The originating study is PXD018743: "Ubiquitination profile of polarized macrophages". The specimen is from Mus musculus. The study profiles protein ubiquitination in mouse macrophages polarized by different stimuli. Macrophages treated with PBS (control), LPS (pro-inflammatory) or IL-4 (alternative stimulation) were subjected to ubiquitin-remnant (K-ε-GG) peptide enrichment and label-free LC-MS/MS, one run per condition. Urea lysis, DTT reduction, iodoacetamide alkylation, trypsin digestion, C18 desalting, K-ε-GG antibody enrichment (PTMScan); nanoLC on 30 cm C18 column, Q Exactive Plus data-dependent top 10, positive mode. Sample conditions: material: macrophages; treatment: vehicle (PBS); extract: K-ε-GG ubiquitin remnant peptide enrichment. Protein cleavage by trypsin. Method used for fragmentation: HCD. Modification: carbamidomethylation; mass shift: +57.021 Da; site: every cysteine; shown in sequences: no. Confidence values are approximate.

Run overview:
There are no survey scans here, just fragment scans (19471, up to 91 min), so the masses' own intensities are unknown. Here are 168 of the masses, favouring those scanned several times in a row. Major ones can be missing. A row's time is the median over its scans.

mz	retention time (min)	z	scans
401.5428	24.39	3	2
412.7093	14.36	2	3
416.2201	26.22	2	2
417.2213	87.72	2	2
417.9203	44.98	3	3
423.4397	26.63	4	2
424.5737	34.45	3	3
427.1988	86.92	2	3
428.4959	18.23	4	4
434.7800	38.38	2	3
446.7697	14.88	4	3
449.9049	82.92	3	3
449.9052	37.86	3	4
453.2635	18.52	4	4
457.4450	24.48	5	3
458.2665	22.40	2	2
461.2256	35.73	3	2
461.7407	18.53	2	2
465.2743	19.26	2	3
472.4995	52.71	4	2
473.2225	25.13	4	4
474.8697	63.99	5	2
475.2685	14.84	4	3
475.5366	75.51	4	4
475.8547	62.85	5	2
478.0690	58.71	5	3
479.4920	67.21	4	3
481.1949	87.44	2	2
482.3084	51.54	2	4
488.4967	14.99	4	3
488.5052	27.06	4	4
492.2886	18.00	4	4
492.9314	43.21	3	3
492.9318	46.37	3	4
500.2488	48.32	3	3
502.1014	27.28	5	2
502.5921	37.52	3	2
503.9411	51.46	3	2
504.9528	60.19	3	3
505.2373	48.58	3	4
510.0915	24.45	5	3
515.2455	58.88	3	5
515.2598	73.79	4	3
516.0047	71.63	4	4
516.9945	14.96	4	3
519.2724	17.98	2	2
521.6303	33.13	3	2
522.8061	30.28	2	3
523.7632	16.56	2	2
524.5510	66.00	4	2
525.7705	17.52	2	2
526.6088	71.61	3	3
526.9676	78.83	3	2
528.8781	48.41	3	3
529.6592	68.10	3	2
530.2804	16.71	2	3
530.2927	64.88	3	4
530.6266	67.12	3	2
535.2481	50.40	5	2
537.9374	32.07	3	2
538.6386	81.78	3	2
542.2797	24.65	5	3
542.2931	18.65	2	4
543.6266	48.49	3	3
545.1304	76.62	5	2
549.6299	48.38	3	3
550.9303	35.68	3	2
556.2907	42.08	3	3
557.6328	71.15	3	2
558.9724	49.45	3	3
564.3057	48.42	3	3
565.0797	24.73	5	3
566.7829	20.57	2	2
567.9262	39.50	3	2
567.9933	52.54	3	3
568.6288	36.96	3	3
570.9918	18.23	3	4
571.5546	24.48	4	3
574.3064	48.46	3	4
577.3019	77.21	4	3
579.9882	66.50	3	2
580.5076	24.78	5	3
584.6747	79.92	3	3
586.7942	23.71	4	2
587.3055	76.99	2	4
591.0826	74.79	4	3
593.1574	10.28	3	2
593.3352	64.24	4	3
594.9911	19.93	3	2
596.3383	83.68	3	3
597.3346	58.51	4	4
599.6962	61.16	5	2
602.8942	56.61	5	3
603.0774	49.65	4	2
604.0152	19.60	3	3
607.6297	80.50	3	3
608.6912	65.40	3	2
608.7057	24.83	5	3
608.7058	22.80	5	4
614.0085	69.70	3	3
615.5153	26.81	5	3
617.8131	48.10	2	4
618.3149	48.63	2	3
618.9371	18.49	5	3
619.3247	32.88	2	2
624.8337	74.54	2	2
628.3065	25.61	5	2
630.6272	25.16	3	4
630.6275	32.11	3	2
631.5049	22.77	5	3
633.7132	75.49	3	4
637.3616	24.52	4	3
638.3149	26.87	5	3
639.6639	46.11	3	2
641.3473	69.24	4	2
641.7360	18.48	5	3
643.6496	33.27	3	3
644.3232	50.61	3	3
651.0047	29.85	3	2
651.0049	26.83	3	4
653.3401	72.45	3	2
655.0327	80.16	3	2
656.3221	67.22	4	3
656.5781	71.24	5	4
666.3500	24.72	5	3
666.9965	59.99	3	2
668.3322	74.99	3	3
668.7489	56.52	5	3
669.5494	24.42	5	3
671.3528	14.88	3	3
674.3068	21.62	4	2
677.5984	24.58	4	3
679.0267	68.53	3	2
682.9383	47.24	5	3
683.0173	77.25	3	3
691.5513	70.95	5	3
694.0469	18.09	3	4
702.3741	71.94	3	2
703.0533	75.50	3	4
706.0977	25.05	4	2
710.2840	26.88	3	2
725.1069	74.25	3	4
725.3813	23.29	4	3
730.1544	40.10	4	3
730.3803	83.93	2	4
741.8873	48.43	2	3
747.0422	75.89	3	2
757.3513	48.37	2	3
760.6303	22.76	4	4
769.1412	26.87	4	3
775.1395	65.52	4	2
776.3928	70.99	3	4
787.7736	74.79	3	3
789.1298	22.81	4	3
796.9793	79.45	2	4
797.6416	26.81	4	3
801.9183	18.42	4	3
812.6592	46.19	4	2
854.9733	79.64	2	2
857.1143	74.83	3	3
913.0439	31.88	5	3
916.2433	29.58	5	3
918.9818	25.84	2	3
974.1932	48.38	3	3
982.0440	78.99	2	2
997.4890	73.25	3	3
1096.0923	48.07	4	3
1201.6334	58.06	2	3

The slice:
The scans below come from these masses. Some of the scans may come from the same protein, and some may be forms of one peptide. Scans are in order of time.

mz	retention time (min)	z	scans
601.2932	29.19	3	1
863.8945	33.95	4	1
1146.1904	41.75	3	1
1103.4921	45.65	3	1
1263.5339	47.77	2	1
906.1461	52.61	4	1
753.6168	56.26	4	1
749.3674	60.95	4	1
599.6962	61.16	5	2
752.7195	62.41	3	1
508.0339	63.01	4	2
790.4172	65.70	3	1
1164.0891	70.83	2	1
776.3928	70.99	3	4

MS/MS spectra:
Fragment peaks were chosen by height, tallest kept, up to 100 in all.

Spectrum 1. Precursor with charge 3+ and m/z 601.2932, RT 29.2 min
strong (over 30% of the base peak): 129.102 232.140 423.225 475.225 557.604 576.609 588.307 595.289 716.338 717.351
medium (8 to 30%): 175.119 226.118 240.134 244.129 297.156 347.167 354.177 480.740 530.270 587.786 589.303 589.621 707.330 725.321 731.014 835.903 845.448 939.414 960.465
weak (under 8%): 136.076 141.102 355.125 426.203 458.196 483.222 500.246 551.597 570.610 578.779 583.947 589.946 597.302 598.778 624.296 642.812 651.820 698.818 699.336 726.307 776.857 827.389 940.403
Ion assignments: y1 (175.119), y2 (232.140), int(DK) (244.129), y3 (347.167), b2-NH3 (354.177), y7 2+ (423.225), y4-NH3 (458.196), y4 (475.225), y8 2+ (480.740), b3-NH3 (483.222), b3 (500.246), y9 2+ (530.270), y10-H2O 2+ (578.779), y10 2+ (587.786), y5 (588.307), precursor-H2O 3+ (595.289), b9-H2O 2+ (598.778), y11-H2O 2+ (642.812), y11 2+ (651.820), y6-H2O (699.336), y12-H2O 2+ (707.330), y12 2+ (716.338), y6 (717.351), b5-H2O (725.321), b5-NH3 (726.307), b12-H2O 2+ (776.857), y7 (845.448), b7-H2O (939.414), b7-NH3 (940.403), y8 (960.465)
Peptide call: QK(gg)EQDVDKELQDGR
ID confidence: 99%

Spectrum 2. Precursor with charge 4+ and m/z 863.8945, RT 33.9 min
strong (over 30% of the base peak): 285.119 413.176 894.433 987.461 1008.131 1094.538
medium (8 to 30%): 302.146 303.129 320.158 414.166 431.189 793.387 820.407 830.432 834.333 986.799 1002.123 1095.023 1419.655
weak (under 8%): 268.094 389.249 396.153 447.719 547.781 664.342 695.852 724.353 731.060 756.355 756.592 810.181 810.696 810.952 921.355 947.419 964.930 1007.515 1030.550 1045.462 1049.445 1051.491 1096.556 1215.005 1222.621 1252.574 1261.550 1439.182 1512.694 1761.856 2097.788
Ion assignments: b3-H2O (285.119), b3 (303.129), y2 (389.249), b4-H2O (413.176), b4-NH3 (414.166), b4 (431.189), y6 2+ (447.719), y8 2+ (547.781), y4 (664.342), y11 2+ (695.852), y12 2+ (724.353), y5 (793.387), y6-CH4SO (830.432), y6 (894.433), y18 2+ (987.461), y7 (1007.515), y28 3+ (1008.131), y8-CH4SO (1030.550), y8 (1094.538), y20 2+ (1095.023), b25-NH3 2+ (1215.005), y9 (1222.621), y26 2+ (1419.655), y16 (1761.856)
Peptide call: SNTQPSSCSSEVSKPDGAGEGPAQSLTEQM(ox)K(gg)K
ID confidence: 90%

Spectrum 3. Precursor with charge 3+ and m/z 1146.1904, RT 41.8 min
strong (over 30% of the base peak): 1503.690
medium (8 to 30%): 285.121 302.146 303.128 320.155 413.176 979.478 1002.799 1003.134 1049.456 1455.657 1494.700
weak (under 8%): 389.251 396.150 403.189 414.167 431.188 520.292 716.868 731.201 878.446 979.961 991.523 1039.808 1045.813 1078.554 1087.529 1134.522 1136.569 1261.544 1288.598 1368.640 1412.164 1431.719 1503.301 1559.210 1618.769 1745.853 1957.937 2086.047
Against scan 2, the neutral mass is about 16.00 Da lighter. The peaks in common include scan 2's b3, b4 and y2. Shifted by that mass, divided by the ion's charge: that scan's y6 to 878.446, y7 to 991.523, y8 to 1078.554, y16 to 1745.853, y18 2+ to 979.478.
Ion assignments: b3-H2O (285.121), b3 (303.128), y2 (389.251), b4-H2O (413.176), b4-NH3 (414.167), b4 (431.188), y3 (520.292), y6 (878.446), y18 2+ (979.478), y7 (991.523), y8 (1078.554), y21 2+ (1136.569), y12 (1431.719), y28-H2O 2+ (1494.700), y28 2+ (1503.690), y29-NH3 2+ (1559.210), y16 (1745.853), y18 (1957.937), y19 (2086.047)
Peptide call: SNTQPSSCSSEVSKPDGAGEGPAQSLTEQMK(gg)K
ID confidence: 90%

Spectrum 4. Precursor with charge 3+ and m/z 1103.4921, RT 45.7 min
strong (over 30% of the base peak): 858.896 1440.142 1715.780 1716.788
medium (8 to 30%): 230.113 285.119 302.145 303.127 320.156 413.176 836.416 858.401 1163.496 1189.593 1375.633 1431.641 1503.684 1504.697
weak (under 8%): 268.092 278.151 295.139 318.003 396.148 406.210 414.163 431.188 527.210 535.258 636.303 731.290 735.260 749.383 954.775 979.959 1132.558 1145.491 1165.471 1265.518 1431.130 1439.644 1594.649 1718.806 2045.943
Compared with scan 3, the neutral mass is about 128.09 Da lighter. The peaks in common include scan 3's b3 and b4. Moved by the same mass, divided by the ion's charge: that scan's y28 2+ to 1439.644 (y27 2+ here).
Ion assignments: int(TQ) (230.113), y2 (278.151), b3-H2O (285.119), b3 (303.127), y3 (406.210), b4-H2O (413.176), b4-NH3 (414.163), b4 (431.188), int(PDGAGE) (527.210), y4 (535.258), y5 (636.303), y6 (749.383), y7 (836.416), y17 2+ (858.401), y10 (1132.558), y11 (1189.593), y13 (1375.633), y27-NH3 2+ (1431.130), y27-NH3 2+ iso1 (1431.641), y27 2+ (1439.644), y15 (1503.684), y15 iso1 (1504.697), y17 (1715.780), y17 iso1 (1716.788)
Peptide call: SNTQPSSCSSEVSK(gg)PDGAGEGPAQSLTEQMK
ID confidence: 90%

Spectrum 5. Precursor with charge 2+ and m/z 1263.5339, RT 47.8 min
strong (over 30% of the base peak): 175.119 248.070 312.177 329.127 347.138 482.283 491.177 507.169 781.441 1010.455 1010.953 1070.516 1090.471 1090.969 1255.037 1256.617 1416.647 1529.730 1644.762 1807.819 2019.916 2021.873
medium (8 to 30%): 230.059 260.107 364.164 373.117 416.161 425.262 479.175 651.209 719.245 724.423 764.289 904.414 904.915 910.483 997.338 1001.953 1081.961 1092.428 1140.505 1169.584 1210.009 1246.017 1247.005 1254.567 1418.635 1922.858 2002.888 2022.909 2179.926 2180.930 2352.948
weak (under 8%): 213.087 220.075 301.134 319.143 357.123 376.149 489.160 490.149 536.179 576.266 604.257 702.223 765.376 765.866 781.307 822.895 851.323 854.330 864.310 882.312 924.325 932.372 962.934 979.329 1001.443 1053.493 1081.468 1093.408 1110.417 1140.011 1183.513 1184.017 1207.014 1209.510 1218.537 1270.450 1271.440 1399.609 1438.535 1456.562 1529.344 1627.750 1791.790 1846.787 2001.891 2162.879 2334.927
Ion assignments: y1 (175.119), int(PD) (213.087), a2 (220.075), b2-H2O (230.059), b2 (248.070), int(VC) (260.107), y2 (312.177), a3 (319.143), b3-H2O (329.127), b3 (347.138), int(CPD) (373.117), int(PDY) (376.149), y3 (425.262), a4 (479.175), y4 (482.283), b4-H2O (489.160), int(PDYD) (491.177), b4 (507.169), int(CPDY) (536.179), int(PDYDL) (604.257), b6 (719.245), y5 (724.423), int(PDYDLC) (764.289), y12 2+ (765.376), y6 (781.441), b7-H2O (864.310), b7 (882.312), y14 2+ (904.414), y14 2+ iso1 (904.915), y7 (910.483), b8-H2O (979.329), b8 (997.338), y16-H2O 2+ (1001.443), y16-NH3 2+ (1001.953), y16 2+ (1010.455), y16 2+ iso1 (1010.953), y8-NH3 (1053.493), y8 (1070.516), y17-H2O 2+ (1081.468), y17-NH3 2+ (1081.961), y17 2+ (1090.471), y17 2+ iso1 (1090.969), b9 (1110.417), y18 2+ (1140.011), y9 (1169.584), y19 2+ (1183.513), y19 2+ iso1 (1184.017), precursor-NH3 2+ (1255.037), y10 (1256.617), b10 (1270.450), y11-NH3 (1399.609), y11 (1416.647), b12-H2O (1438.535), b12 (1456.562), y12 (1529.730), y13-NH3 (1627.750), y13 (1644.762), y14 (1807.819), y15 (1922.858), y16-H2O (2001.891), y16-NH3 (2002.888), y16 (2019.916), y17-NH3 (2162.879), y17 (2179.926), y17 iso1 (2180.930), b19-NH3 (2334.927)
Peptide call: CSVCPDYDLCSVCEGK(gg)GLHR
ID confidence: 99%

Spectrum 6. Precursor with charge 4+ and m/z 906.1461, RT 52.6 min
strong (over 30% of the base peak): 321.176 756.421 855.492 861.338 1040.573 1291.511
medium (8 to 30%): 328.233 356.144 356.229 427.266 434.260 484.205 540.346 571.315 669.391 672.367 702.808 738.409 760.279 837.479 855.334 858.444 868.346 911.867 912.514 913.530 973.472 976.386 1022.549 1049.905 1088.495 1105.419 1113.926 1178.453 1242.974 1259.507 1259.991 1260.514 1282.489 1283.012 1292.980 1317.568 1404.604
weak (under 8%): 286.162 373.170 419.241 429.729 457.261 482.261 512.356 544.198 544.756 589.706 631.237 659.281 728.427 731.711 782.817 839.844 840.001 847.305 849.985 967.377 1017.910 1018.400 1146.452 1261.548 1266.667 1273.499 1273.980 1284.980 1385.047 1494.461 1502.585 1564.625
Ion assignments: y5 2+ (286.162), y3 (321.176), a2 (328.233), int(PEE) (356.144), b2 (356.229), int(ESVG) (373.170), b7-H2O 2+ (419.241), b3 (427.266), y7 2+ (429.729), y4 (434.260), int(QPEE) (484.205), a4 (512.356), b4 (540.346), y9 2+ (544.756), y5 (571.315), int(PEEQM(ox)) (631.237), y12 2+ (659.281), b5 (669.391), y6 (672.367), y13 2+ (702.808), a6 (728.427), b6-H2O (738.409), b6 (756.421), int(PEEQM(ox)E) (760.279), y14 2+ (782.817), b7-H2O (837.479), y15 2+ (839.844), b7 (855.492), y7 (858.444), y23 3+ (861.338), y16 2+ (868.346), y17 2+ (911.867), b8 (912.514), y18-H2O 2+ (967.377), y8 (973.472), y18 2+ (976.386), y19-CH4SO 2+ (1017.910), b9-H2O (1022.549), b9 (1040.573), y19 2+ (1049.905), y9 (1088.495), y20-NH3 2+ (1105.419), y20 2+ (1113.926), y21-CH4SO 2+ (1146.452), y21 2+ (1178.453), y22 2+ (1242.974), y23-CH4SO 2+ (1259.507), b11 (1266.667), y23-H2O 2+ (1282.489), y23 2+ (1291.511), y12 (1317.568), y13 (1404.604), y14 (1564.625)
Peptide call: K(gg)IALESVGQPEEQM(ox)ESGNCSGGDDDWTHLSSK
ID confidence: 99%

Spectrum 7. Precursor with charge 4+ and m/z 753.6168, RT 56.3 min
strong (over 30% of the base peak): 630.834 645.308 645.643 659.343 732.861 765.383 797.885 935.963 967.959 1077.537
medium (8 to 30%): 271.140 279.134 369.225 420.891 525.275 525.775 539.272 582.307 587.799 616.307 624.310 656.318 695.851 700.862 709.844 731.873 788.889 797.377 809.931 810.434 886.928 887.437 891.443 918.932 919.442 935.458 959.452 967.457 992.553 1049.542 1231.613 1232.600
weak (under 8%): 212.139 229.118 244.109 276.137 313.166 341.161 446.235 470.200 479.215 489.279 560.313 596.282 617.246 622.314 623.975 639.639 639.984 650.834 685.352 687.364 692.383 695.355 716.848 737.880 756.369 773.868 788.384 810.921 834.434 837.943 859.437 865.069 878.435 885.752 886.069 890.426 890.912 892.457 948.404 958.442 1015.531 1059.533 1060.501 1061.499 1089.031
Ion assignments: int(GW) (244.109), int(GWP) (341.161), y3 (369.225), y11 3+ (420.891), b7 2+ (446.235), int(PGWE) (470.200), int(HGHF) (479.215), y9-NH3 2+ (525.275), y9-NH3 2+ iso1 (525.775), b8 2+ (539.272), y10 2+ (582.307), b9 2+ (587.799), b10 2+ (616.307), y11-NH3 2+ (622.314), y11 2+ (630.834), y17 3+ (645.308), y17 3+ iso1 (645.643), y12-NH3 2+ (650.834), y12 2+ (659.343), b5 (687.364), y6-NH3 (692.383), y13-CH4SO 2+ (700.862), y13 2+ (732.861), y14-CH4SO 2+ (765.383), b12 2+ (773.868), y14-H2O 2+ (788.384), y14-H2O 2+ iso1 (788.889), y14 2+ (797.377), y14 2+ iso1 (797.885), b6 (834.434), y23 3+ (885.752), y16-CH4SO 2+ (886.928), y16-CH4SO 2+ iso1 (887.437), y15 2+ (890.426), y16 2+ (918.932), y17-CH4SO 2+ (935.458), y17-CH4SO 2+ iso1 (935.963), y17-H2O 2+ (958.442), y17 2+ (967.457), y17 2+ iso1 (967.959), a8 (1049.542), b8-H2O (1059.533), y18 2+ (1060.501), b8 (1077.537), b10 (1231.613)
Peptide call: LK(gg)HGHFGWPGWEM(ox)GPPGNWSPRPPR at M+1
ID confidence: 99%

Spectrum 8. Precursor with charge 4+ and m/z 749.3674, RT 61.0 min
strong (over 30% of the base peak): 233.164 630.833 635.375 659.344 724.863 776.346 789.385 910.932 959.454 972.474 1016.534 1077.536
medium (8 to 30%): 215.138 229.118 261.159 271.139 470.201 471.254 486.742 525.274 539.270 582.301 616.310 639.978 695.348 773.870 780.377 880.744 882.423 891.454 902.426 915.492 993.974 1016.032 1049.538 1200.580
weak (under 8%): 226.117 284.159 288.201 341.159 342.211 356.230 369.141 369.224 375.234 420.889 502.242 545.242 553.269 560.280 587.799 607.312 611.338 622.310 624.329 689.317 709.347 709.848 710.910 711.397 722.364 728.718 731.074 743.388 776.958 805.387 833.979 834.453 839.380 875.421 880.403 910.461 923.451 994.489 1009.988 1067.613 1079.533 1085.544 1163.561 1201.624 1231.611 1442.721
Ion assignments: int(GWP) (341.159), b2 (356.230), y3 (369.224), y11 3+ (420.889), int(PGWE) (470.201), y9-NH3 2+ (525.274), b8 2+ (539.270), y10 2+ (582.301), b9 2+ (587.799), b10-H2O 2+ (607.312), b10 2+ (616.310), y11-NH3 2+ (622.310), y11 2+ (630.833), y17 3+ (639.978), y12 2+ (659.344), b11 2+ (709.347), b11 2+ iso1 (709.848), y13 2+ (724.863), b12 2+ (773.870), y14-H2O 2+ (780.377), y14 2+ (789.385), b13 2+ (839.380), y23 3+ (880.403), y23 3+ iso1 (880.744), y15 2+ (882.423), b7 (891.454), y16-NH3 2+ (902.426), y16 2+ (910.932), y17 2+ (959.454), y9-NH3 (1049.538), b8 (1077.536), b10 (1231.611)
Peptide call: LK(gg)HGHFGWPGWEMGPPGNWSPRPPR
ID confidence: 99%

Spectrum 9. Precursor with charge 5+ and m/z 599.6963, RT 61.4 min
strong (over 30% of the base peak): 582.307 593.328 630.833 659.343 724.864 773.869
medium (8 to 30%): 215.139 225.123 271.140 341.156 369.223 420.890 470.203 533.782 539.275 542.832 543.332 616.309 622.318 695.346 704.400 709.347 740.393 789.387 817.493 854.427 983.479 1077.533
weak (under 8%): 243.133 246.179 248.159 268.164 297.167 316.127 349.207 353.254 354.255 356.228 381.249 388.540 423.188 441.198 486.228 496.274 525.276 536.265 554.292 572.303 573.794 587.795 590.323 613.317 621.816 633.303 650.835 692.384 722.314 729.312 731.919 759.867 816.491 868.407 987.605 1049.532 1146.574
Same neutral mass as scan 8, at another charge and at about the same time. Shared peaks include that scan's b12 2+, y3, y10 2+, y11 2+, y11 3+, y12 2+, y13 2+ and y14 2+.
Ion assignments: int(WE) (316.127), b2 (356.228), y3 (369.223), y10 3+ (388.540), y11 3+ (420.890), int(PGWE) (470.203), y9 2+ (533.782), b8 2+ (539.275), y10-NH3 2+ (573.794), y10 2+ (582.307), b9 2+ (587.795), b10 2+ (616.309), y11-NH3 2+ (622.318), y11 2+ (630.833), y12-NH3 2+ (650.835), y12 2+ (659.343), y6-NH3 (692.384), b11 2+ (709.347), y13 2+ (724.864), b12 2+ (773.869), y14 2+ (789.387), y9-NH3 (1049.532), b8 (1077.533), y10-NH3 (1146.574)
Peptide call: LK(gg)HGHFGWPGWEMGPPGNWSPRPPR
ID confidence: 90%

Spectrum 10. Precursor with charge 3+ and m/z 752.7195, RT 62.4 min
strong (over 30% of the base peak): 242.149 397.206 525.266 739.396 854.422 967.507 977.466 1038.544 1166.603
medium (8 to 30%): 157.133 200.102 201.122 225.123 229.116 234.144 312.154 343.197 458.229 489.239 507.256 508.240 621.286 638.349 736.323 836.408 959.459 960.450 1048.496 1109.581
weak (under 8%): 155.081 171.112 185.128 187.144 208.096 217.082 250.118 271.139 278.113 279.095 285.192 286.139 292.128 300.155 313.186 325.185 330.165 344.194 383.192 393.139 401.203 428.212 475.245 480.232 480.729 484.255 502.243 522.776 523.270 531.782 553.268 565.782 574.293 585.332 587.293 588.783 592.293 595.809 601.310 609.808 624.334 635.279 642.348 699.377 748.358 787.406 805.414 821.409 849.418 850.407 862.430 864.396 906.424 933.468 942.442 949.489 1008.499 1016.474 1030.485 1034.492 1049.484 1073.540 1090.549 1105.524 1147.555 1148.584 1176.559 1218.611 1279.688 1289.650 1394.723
Ion assignments: int(AL-CO) (157.133), int(IG) (171.112), int(AL) (185.128), int(GAA) (200.102), int(DI-CO) (201.122), int(DT) (217.082), b2-NH3 (225.123), int(DI) (229.116), y2 (234.144), b2 (242.149), int(NY-CO) (250.118), int(NY) (278.113), int(YD) (279.095), int(DIG) (286.139), int(QY) (292.128), int(ALD) (300.155), int(LDT-H2O) (312.154), int(IGAA) (313.186), b3-H2O (325.185), int(LDT) (330.165), b3 (343.197), int(TK(gg)) (344.194), int(NYD) (393.139), y3 (397.206), int(ALDT) (401.203), b7-H2O 2+ (480.232), y8 2+ (484.255), b7 2+ (489.239), y4-H2O (507.256), y4-NH3 (508.240), y4 (525.266), b9-NH3 2+ (565.782), b9 2+ (574.293), b4 (585.332), b10 2+ (609.808), int(K(gg)NYD) (635.279), y5 (638.349), b5 (699.377), y6 (739.396), y15 2+ (836.408), y7 (854.422), y8-H2O (949.489), b7-H2O (959.459), y8 (967.507), b7 (977.466), y9 (1038.544), b8 (1090.549), y10 (1109.581), y11-H2O (1148.584), y11 (1166.603), b10 (1218.611), y12 (1279.688), b11 (1289.650), y13 (1394.723)
Peptide call: LQTK(gg)NYDIGAALDTIQYSK
ID confidence: 99%

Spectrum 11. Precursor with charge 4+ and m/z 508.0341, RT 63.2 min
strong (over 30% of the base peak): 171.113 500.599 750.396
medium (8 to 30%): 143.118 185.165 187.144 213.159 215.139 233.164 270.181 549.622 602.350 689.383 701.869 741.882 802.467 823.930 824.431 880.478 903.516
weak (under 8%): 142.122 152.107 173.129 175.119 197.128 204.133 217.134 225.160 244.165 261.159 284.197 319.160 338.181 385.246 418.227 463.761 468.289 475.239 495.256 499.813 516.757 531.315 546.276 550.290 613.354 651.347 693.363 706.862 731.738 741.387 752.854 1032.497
Ion assignments: a2 (143.118), b2 (171.113), y1 (175.119), int(VL-CO) (185.165), int(VL) (213.159), int(LF-CO) (233.164), int(LF) (261.159), b3 (270.181), int(AVL) (284.197), y2 (338.181), int(PTLR) (468.289), y3 (475.239), y13 3+ (500.599), y9 2+ (516.757), y4 (546.276), y14 3+ (549.622), y11 2+ (651.347), y12-NH3 2+ (693.363), y12 2+ (701.869), y13-H2O 2+ (741.387), y13-NH3 2+ (741.882), y13 2+ (750.396), y14 2+ (823.930), y14 2+ iso1 (824.431), y15 2+ (880.478), y9 (1032.497)
Peptide call: VAVLFPTLRPGGFQAHYR
ID confidence: 99%
Apparently also in the isolation window: LTLSALVDGK, charge 2, m/z 508.80; its peaks: y2 (204.133), b2 (215.139), y3 (319.160), y4 (418.227), y5 (531.315), y6 (602.350), y7 (689.383), y8 (802.467), y9 (903.516)

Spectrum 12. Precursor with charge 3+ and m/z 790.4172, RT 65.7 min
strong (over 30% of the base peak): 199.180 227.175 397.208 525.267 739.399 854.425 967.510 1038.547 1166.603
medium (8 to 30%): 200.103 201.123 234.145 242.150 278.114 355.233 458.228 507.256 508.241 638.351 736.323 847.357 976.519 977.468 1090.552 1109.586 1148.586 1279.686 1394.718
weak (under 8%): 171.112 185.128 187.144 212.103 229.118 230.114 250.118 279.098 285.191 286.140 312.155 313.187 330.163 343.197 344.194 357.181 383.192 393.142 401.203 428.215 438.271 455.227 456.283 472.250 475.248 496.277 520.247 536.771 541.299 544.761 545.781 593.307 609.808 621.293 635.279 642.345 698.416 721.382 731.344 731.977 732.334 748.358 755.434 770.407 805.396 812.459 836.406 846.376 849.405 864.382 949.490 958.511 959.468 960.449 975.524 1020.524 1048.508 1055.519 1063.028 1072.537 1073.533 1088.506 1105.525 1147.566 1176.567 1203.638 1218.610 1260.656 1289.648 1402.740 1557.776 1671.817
Relative to scan 10, this peptide measures about 113.09 Da heavier. The peaks in common include that scan's y7, y8, y9, y10, y11, y12, y13 and y15 2+. Shifted by that mass: scan 10's b2 to 355.233 (b3 here), b3 to 456.283 (b4 here), b4 to 698.416 (b5 here), b5 to 812.459 (b6 here), b7 to 1090.552 (b8 here).
Ion assignments: int(IG) (171.112), int(AL) (185.128), a2 (199.180), int(GAA) (200.103), int(DI-CO) (201.123), int(QT-H2O) (212.103), b2 (227.175), int(DI) (229.118), int(QT) (230.114), y2 (234.145), int(LQ) (242.150), int(NY-CO) (250.118), int(NY) (278.114), int(YD) (279.098), int(DIG) (286.140), int(LDT-H2O) (312.155), int(IGAA) (313.187), int(LDT) (330.163), int(LQT) (343.197), int(TK(gg)) (344.194), b3 (355.233), int(NYD) (393.142), y3 (397.208), int(ALDT) (401.203), b4-H2O (438.271), b4 (456.283), int(QTK(gg)) (472.250), y8-H2O 2+ (475.248), y4-H2O (507.256), y4-NH3 (508.241), y4 (525.267), b8-H2O 2+ (536.771), b8 2+ (545.781), int(K(gg)NYD) (635.279), y5 (638.351), b5 (698.416), y6-H2O (721.382), y6 (739.399), b6 (812.459), y15 2+ (836.406), y7 (854.425), y8-H2O (949.490), y8 (967.510), b7 (975.524), y9 (1038.547), y18-H2O 2+ (1063.028), b8-H2O (1072.537), b8-NH3 (1073.533), b8 (1090.552), y10 (1109.586), y11-H2O (1148.586), y11 (1166.603), b9 (1203.638), b10 (1260.656), y12 (1279.686), y13 (1394.718), b12 (1402.740), y14 (1557.776), y15 (1671.817)
Peptide call: LLQTK(gg)NYDIGAALDTIQYSK
ID confidence: 99%

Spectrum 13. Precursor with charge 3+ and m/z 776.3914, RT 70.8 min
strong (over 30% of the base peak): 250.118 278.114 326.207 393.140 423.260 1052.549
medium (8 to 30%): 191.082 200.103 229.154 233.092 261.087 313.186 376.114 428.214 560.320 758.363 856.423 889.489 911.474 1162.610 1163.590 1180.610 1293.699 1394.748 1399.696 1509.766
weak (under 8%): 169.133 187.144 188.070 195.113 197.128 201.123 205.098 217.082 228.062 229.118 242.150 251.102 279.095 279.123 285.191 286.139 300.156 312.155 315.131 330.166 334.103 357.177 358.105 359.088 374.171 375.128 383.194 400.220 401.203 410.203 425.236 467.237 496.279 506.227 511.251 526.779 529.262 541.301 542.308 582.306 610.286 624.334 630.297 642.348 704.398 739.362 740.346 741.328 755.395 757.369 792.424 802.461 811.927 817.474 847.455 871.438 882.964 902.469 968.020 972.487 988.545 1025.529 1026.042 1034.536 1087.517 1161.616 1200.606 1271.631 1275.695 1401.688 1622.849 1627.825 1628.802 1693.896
Ion assignments: int(PP) (195.113), int(GAA) (200.103), int(DI-CO) (201.123), int(DT) (217.082), int(DI) (229.118), y2 (229.154), int(YS-H2O) (233.092), int(IQ) (242.150), a2 (250.118), int(YS) (251.102), b2-NH3 (261.087), b2 (278.114), int(YD) (279.095), int(DIG) (286.139), int(ALD) (300.156), int(LDT-H2O) (312.155), int(IGAA) (313.186), y3 (326.207), int(LDT) (330.166), int(DIGA) (357.177), b3-H2O (375.128), b3-NH3 (376.114), b3 (393.140), int(ALDT) (401.203), y4 (423.260), int(SK(gg)H) (467.237), b4 (506.227), y8 2+ (526.779), y5 (560.320), y9-NH3 2+ (582.306), int(YSK(gg)H) (630.297), y12 2+ (755.395), y6 (802.461), y13 2+ (811.927), y14 2+ (847.455), y15 2+ (882.964), y7 (889.489), y16-H2O 2+ (902.469), y16 2+ (911.474), y17 2+ (968.020), y18 2+ (1025.529), y8-H2O (1034.536), y8 (1052.549), y9-H2O (1162.610), y9-NH3 (1163.590), y9 (1180.610), y10-H2O (1275.695), y10 (1293.699), y11 (1394.748), y12 (1509.766), y13 (1622.849), y14 (1693.896)
Peptide call: NYDIGAALDTIQYSK(gg)HPPPL
ID confidence: 99%

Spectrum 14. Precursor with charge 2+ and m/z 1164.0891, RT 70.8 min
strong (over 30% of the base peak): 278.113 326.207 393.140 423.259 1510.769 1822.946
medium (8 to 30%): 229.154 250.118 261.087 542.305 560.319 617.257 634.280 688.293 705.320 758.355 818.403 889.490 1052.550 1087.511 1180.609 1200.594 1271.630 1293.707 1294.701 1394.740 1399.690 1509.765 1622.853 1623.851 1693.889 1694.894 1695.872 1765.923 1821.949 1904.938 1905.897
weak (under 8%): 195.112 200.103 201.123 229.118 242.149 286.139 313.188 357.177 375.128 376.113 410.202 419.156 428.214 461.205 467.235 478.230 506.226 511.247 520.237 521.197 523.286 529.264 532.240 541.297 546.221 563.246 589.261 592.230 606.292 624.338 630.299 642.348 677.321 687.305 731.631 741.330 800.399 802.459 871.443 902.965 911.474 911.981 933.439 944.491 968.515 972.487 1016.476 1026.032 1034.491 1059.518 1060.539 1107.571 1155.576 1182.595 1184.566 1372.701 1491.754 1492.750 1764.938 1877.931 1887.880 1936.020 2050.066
The same neutral mass as scan 13, at another charge and at about the same time. The peaks in common include that scan's y7, y8, y9, y11, y12, y13, y14 and y16 2+.
Ion assignments: int(PP) (195.112), int(GAA) (200.103), int(DI-CO) (201.123), int(DI) (229.118), y2 (229.154), int(IQ) (242.149), a2 (250.118), b2-NH3 (261.087), b2 (278.113), int(DIG) (286.139), int(IGAA) (313.188), y3 (326.207), int(DIGA) (357.177), b3-H2O (375.128), b3-NH3 (376.113), b3 (393.140), y4 (423.259), int(SK(gg)H) (467.235), a4 (478.230), b4 (506.226), b5-NH3 (546.221), y5 (560.319), b5 (563.246), a6 (606.292), b6-NH3 (617.257), int(YSK(gg)H) (630.299), b6 (634.280), a7 (677.321), b7-H2O (687.305), b7-NH3 (688.293), b7 (705.320), b8-H2O (800.399), y6 (802.459), b8 (818.403), y7 (889.490), y16-NH3 2+ (902.965), y16 2+ (911.474), b10-H2O (1016.476), y8 (1052.550), precursor-NH3 2+ (1155.576), y9 (1180.609), y11 (1394.740), y12-H2O (1491.754), y12-NH3 (1492.750), y12 (1509.765), y12 iso1 (1510.769), y13 (1622.853), y13 iso1 (1623.851), y14 (1693.889), y14 iso1 (1694.894), y15 (1764.938), y16 (1821.949), y16 iso1 (1822.946), b16-NH3 (1887.880), y18 (2050.066)
Peptide call: NYDIGAALDTIQYSK(gg)HPPPL
ID confidence: 99%

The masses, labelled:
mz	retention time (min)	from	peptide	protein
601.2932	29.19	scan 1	QK(gg)EQDVDKELQDGR	Nfe2l1
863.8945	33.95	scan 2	SNTQPSSCSSEVSKPDGAGEGPAQSLTEQM(ox)K(gg)K	Sqstm1
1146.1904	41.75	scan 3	SNTQPSSCSSEVSKPDGAGEGPAQSLTEQMK(gg)K	Sqstm1
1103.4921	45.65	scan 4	SNTQPSSCSSEVSK(gg)PDGAGEGPAQSLTEQMK	Sqstm1
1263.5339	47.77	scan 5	CSVCPDYDLCSVCEGK(gg)GLHR	Sqstm1
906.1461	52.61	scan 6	K(gg)IALESVGQPEEQM(ox)ESGNCSGGDDDWTHLSSK	Sqstm1
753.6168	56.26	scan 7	LK(gg)HGHFGWPGWEM(ox)GPPGNWSPRPPR at M+1	Sqstm1
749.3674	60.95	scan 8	LK(gg)HGHFGWPGWEMGPPGNWSPRPPR	Sqstm1
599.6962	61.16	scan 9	LK(gg)HGHFGWPGWEMGPPGNWSPRPPR	Sqstm1
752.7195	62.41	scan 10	LQTK(gg)NYDIGAALDTIQYSK	Sqstm1
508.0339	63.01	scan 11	VAVLFPTLRPGGFQAHYR	Sqstm1
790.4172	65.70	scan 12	LLQTK(gg)NYDIGAALDTIQYSK	Sqstm1
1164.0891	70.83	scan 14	NYDIGAALDTIQYSK(gg)HPPPL	Sqstm1
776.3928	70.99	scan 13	NYDIGAALDTIQYSK(gg)HPPPL	Sqstm1

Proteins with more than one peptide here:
- Scans 2, 3, 4, 5, 6, 7, 8, 9, 10, 11, 12, 13 and 14: 9 peptides of Sequestosome-1 (Sqstm1, Q64337). These scans cover residues 51-68, 142-161, 188-212, 284-346 and 418-442 of its 442 residues.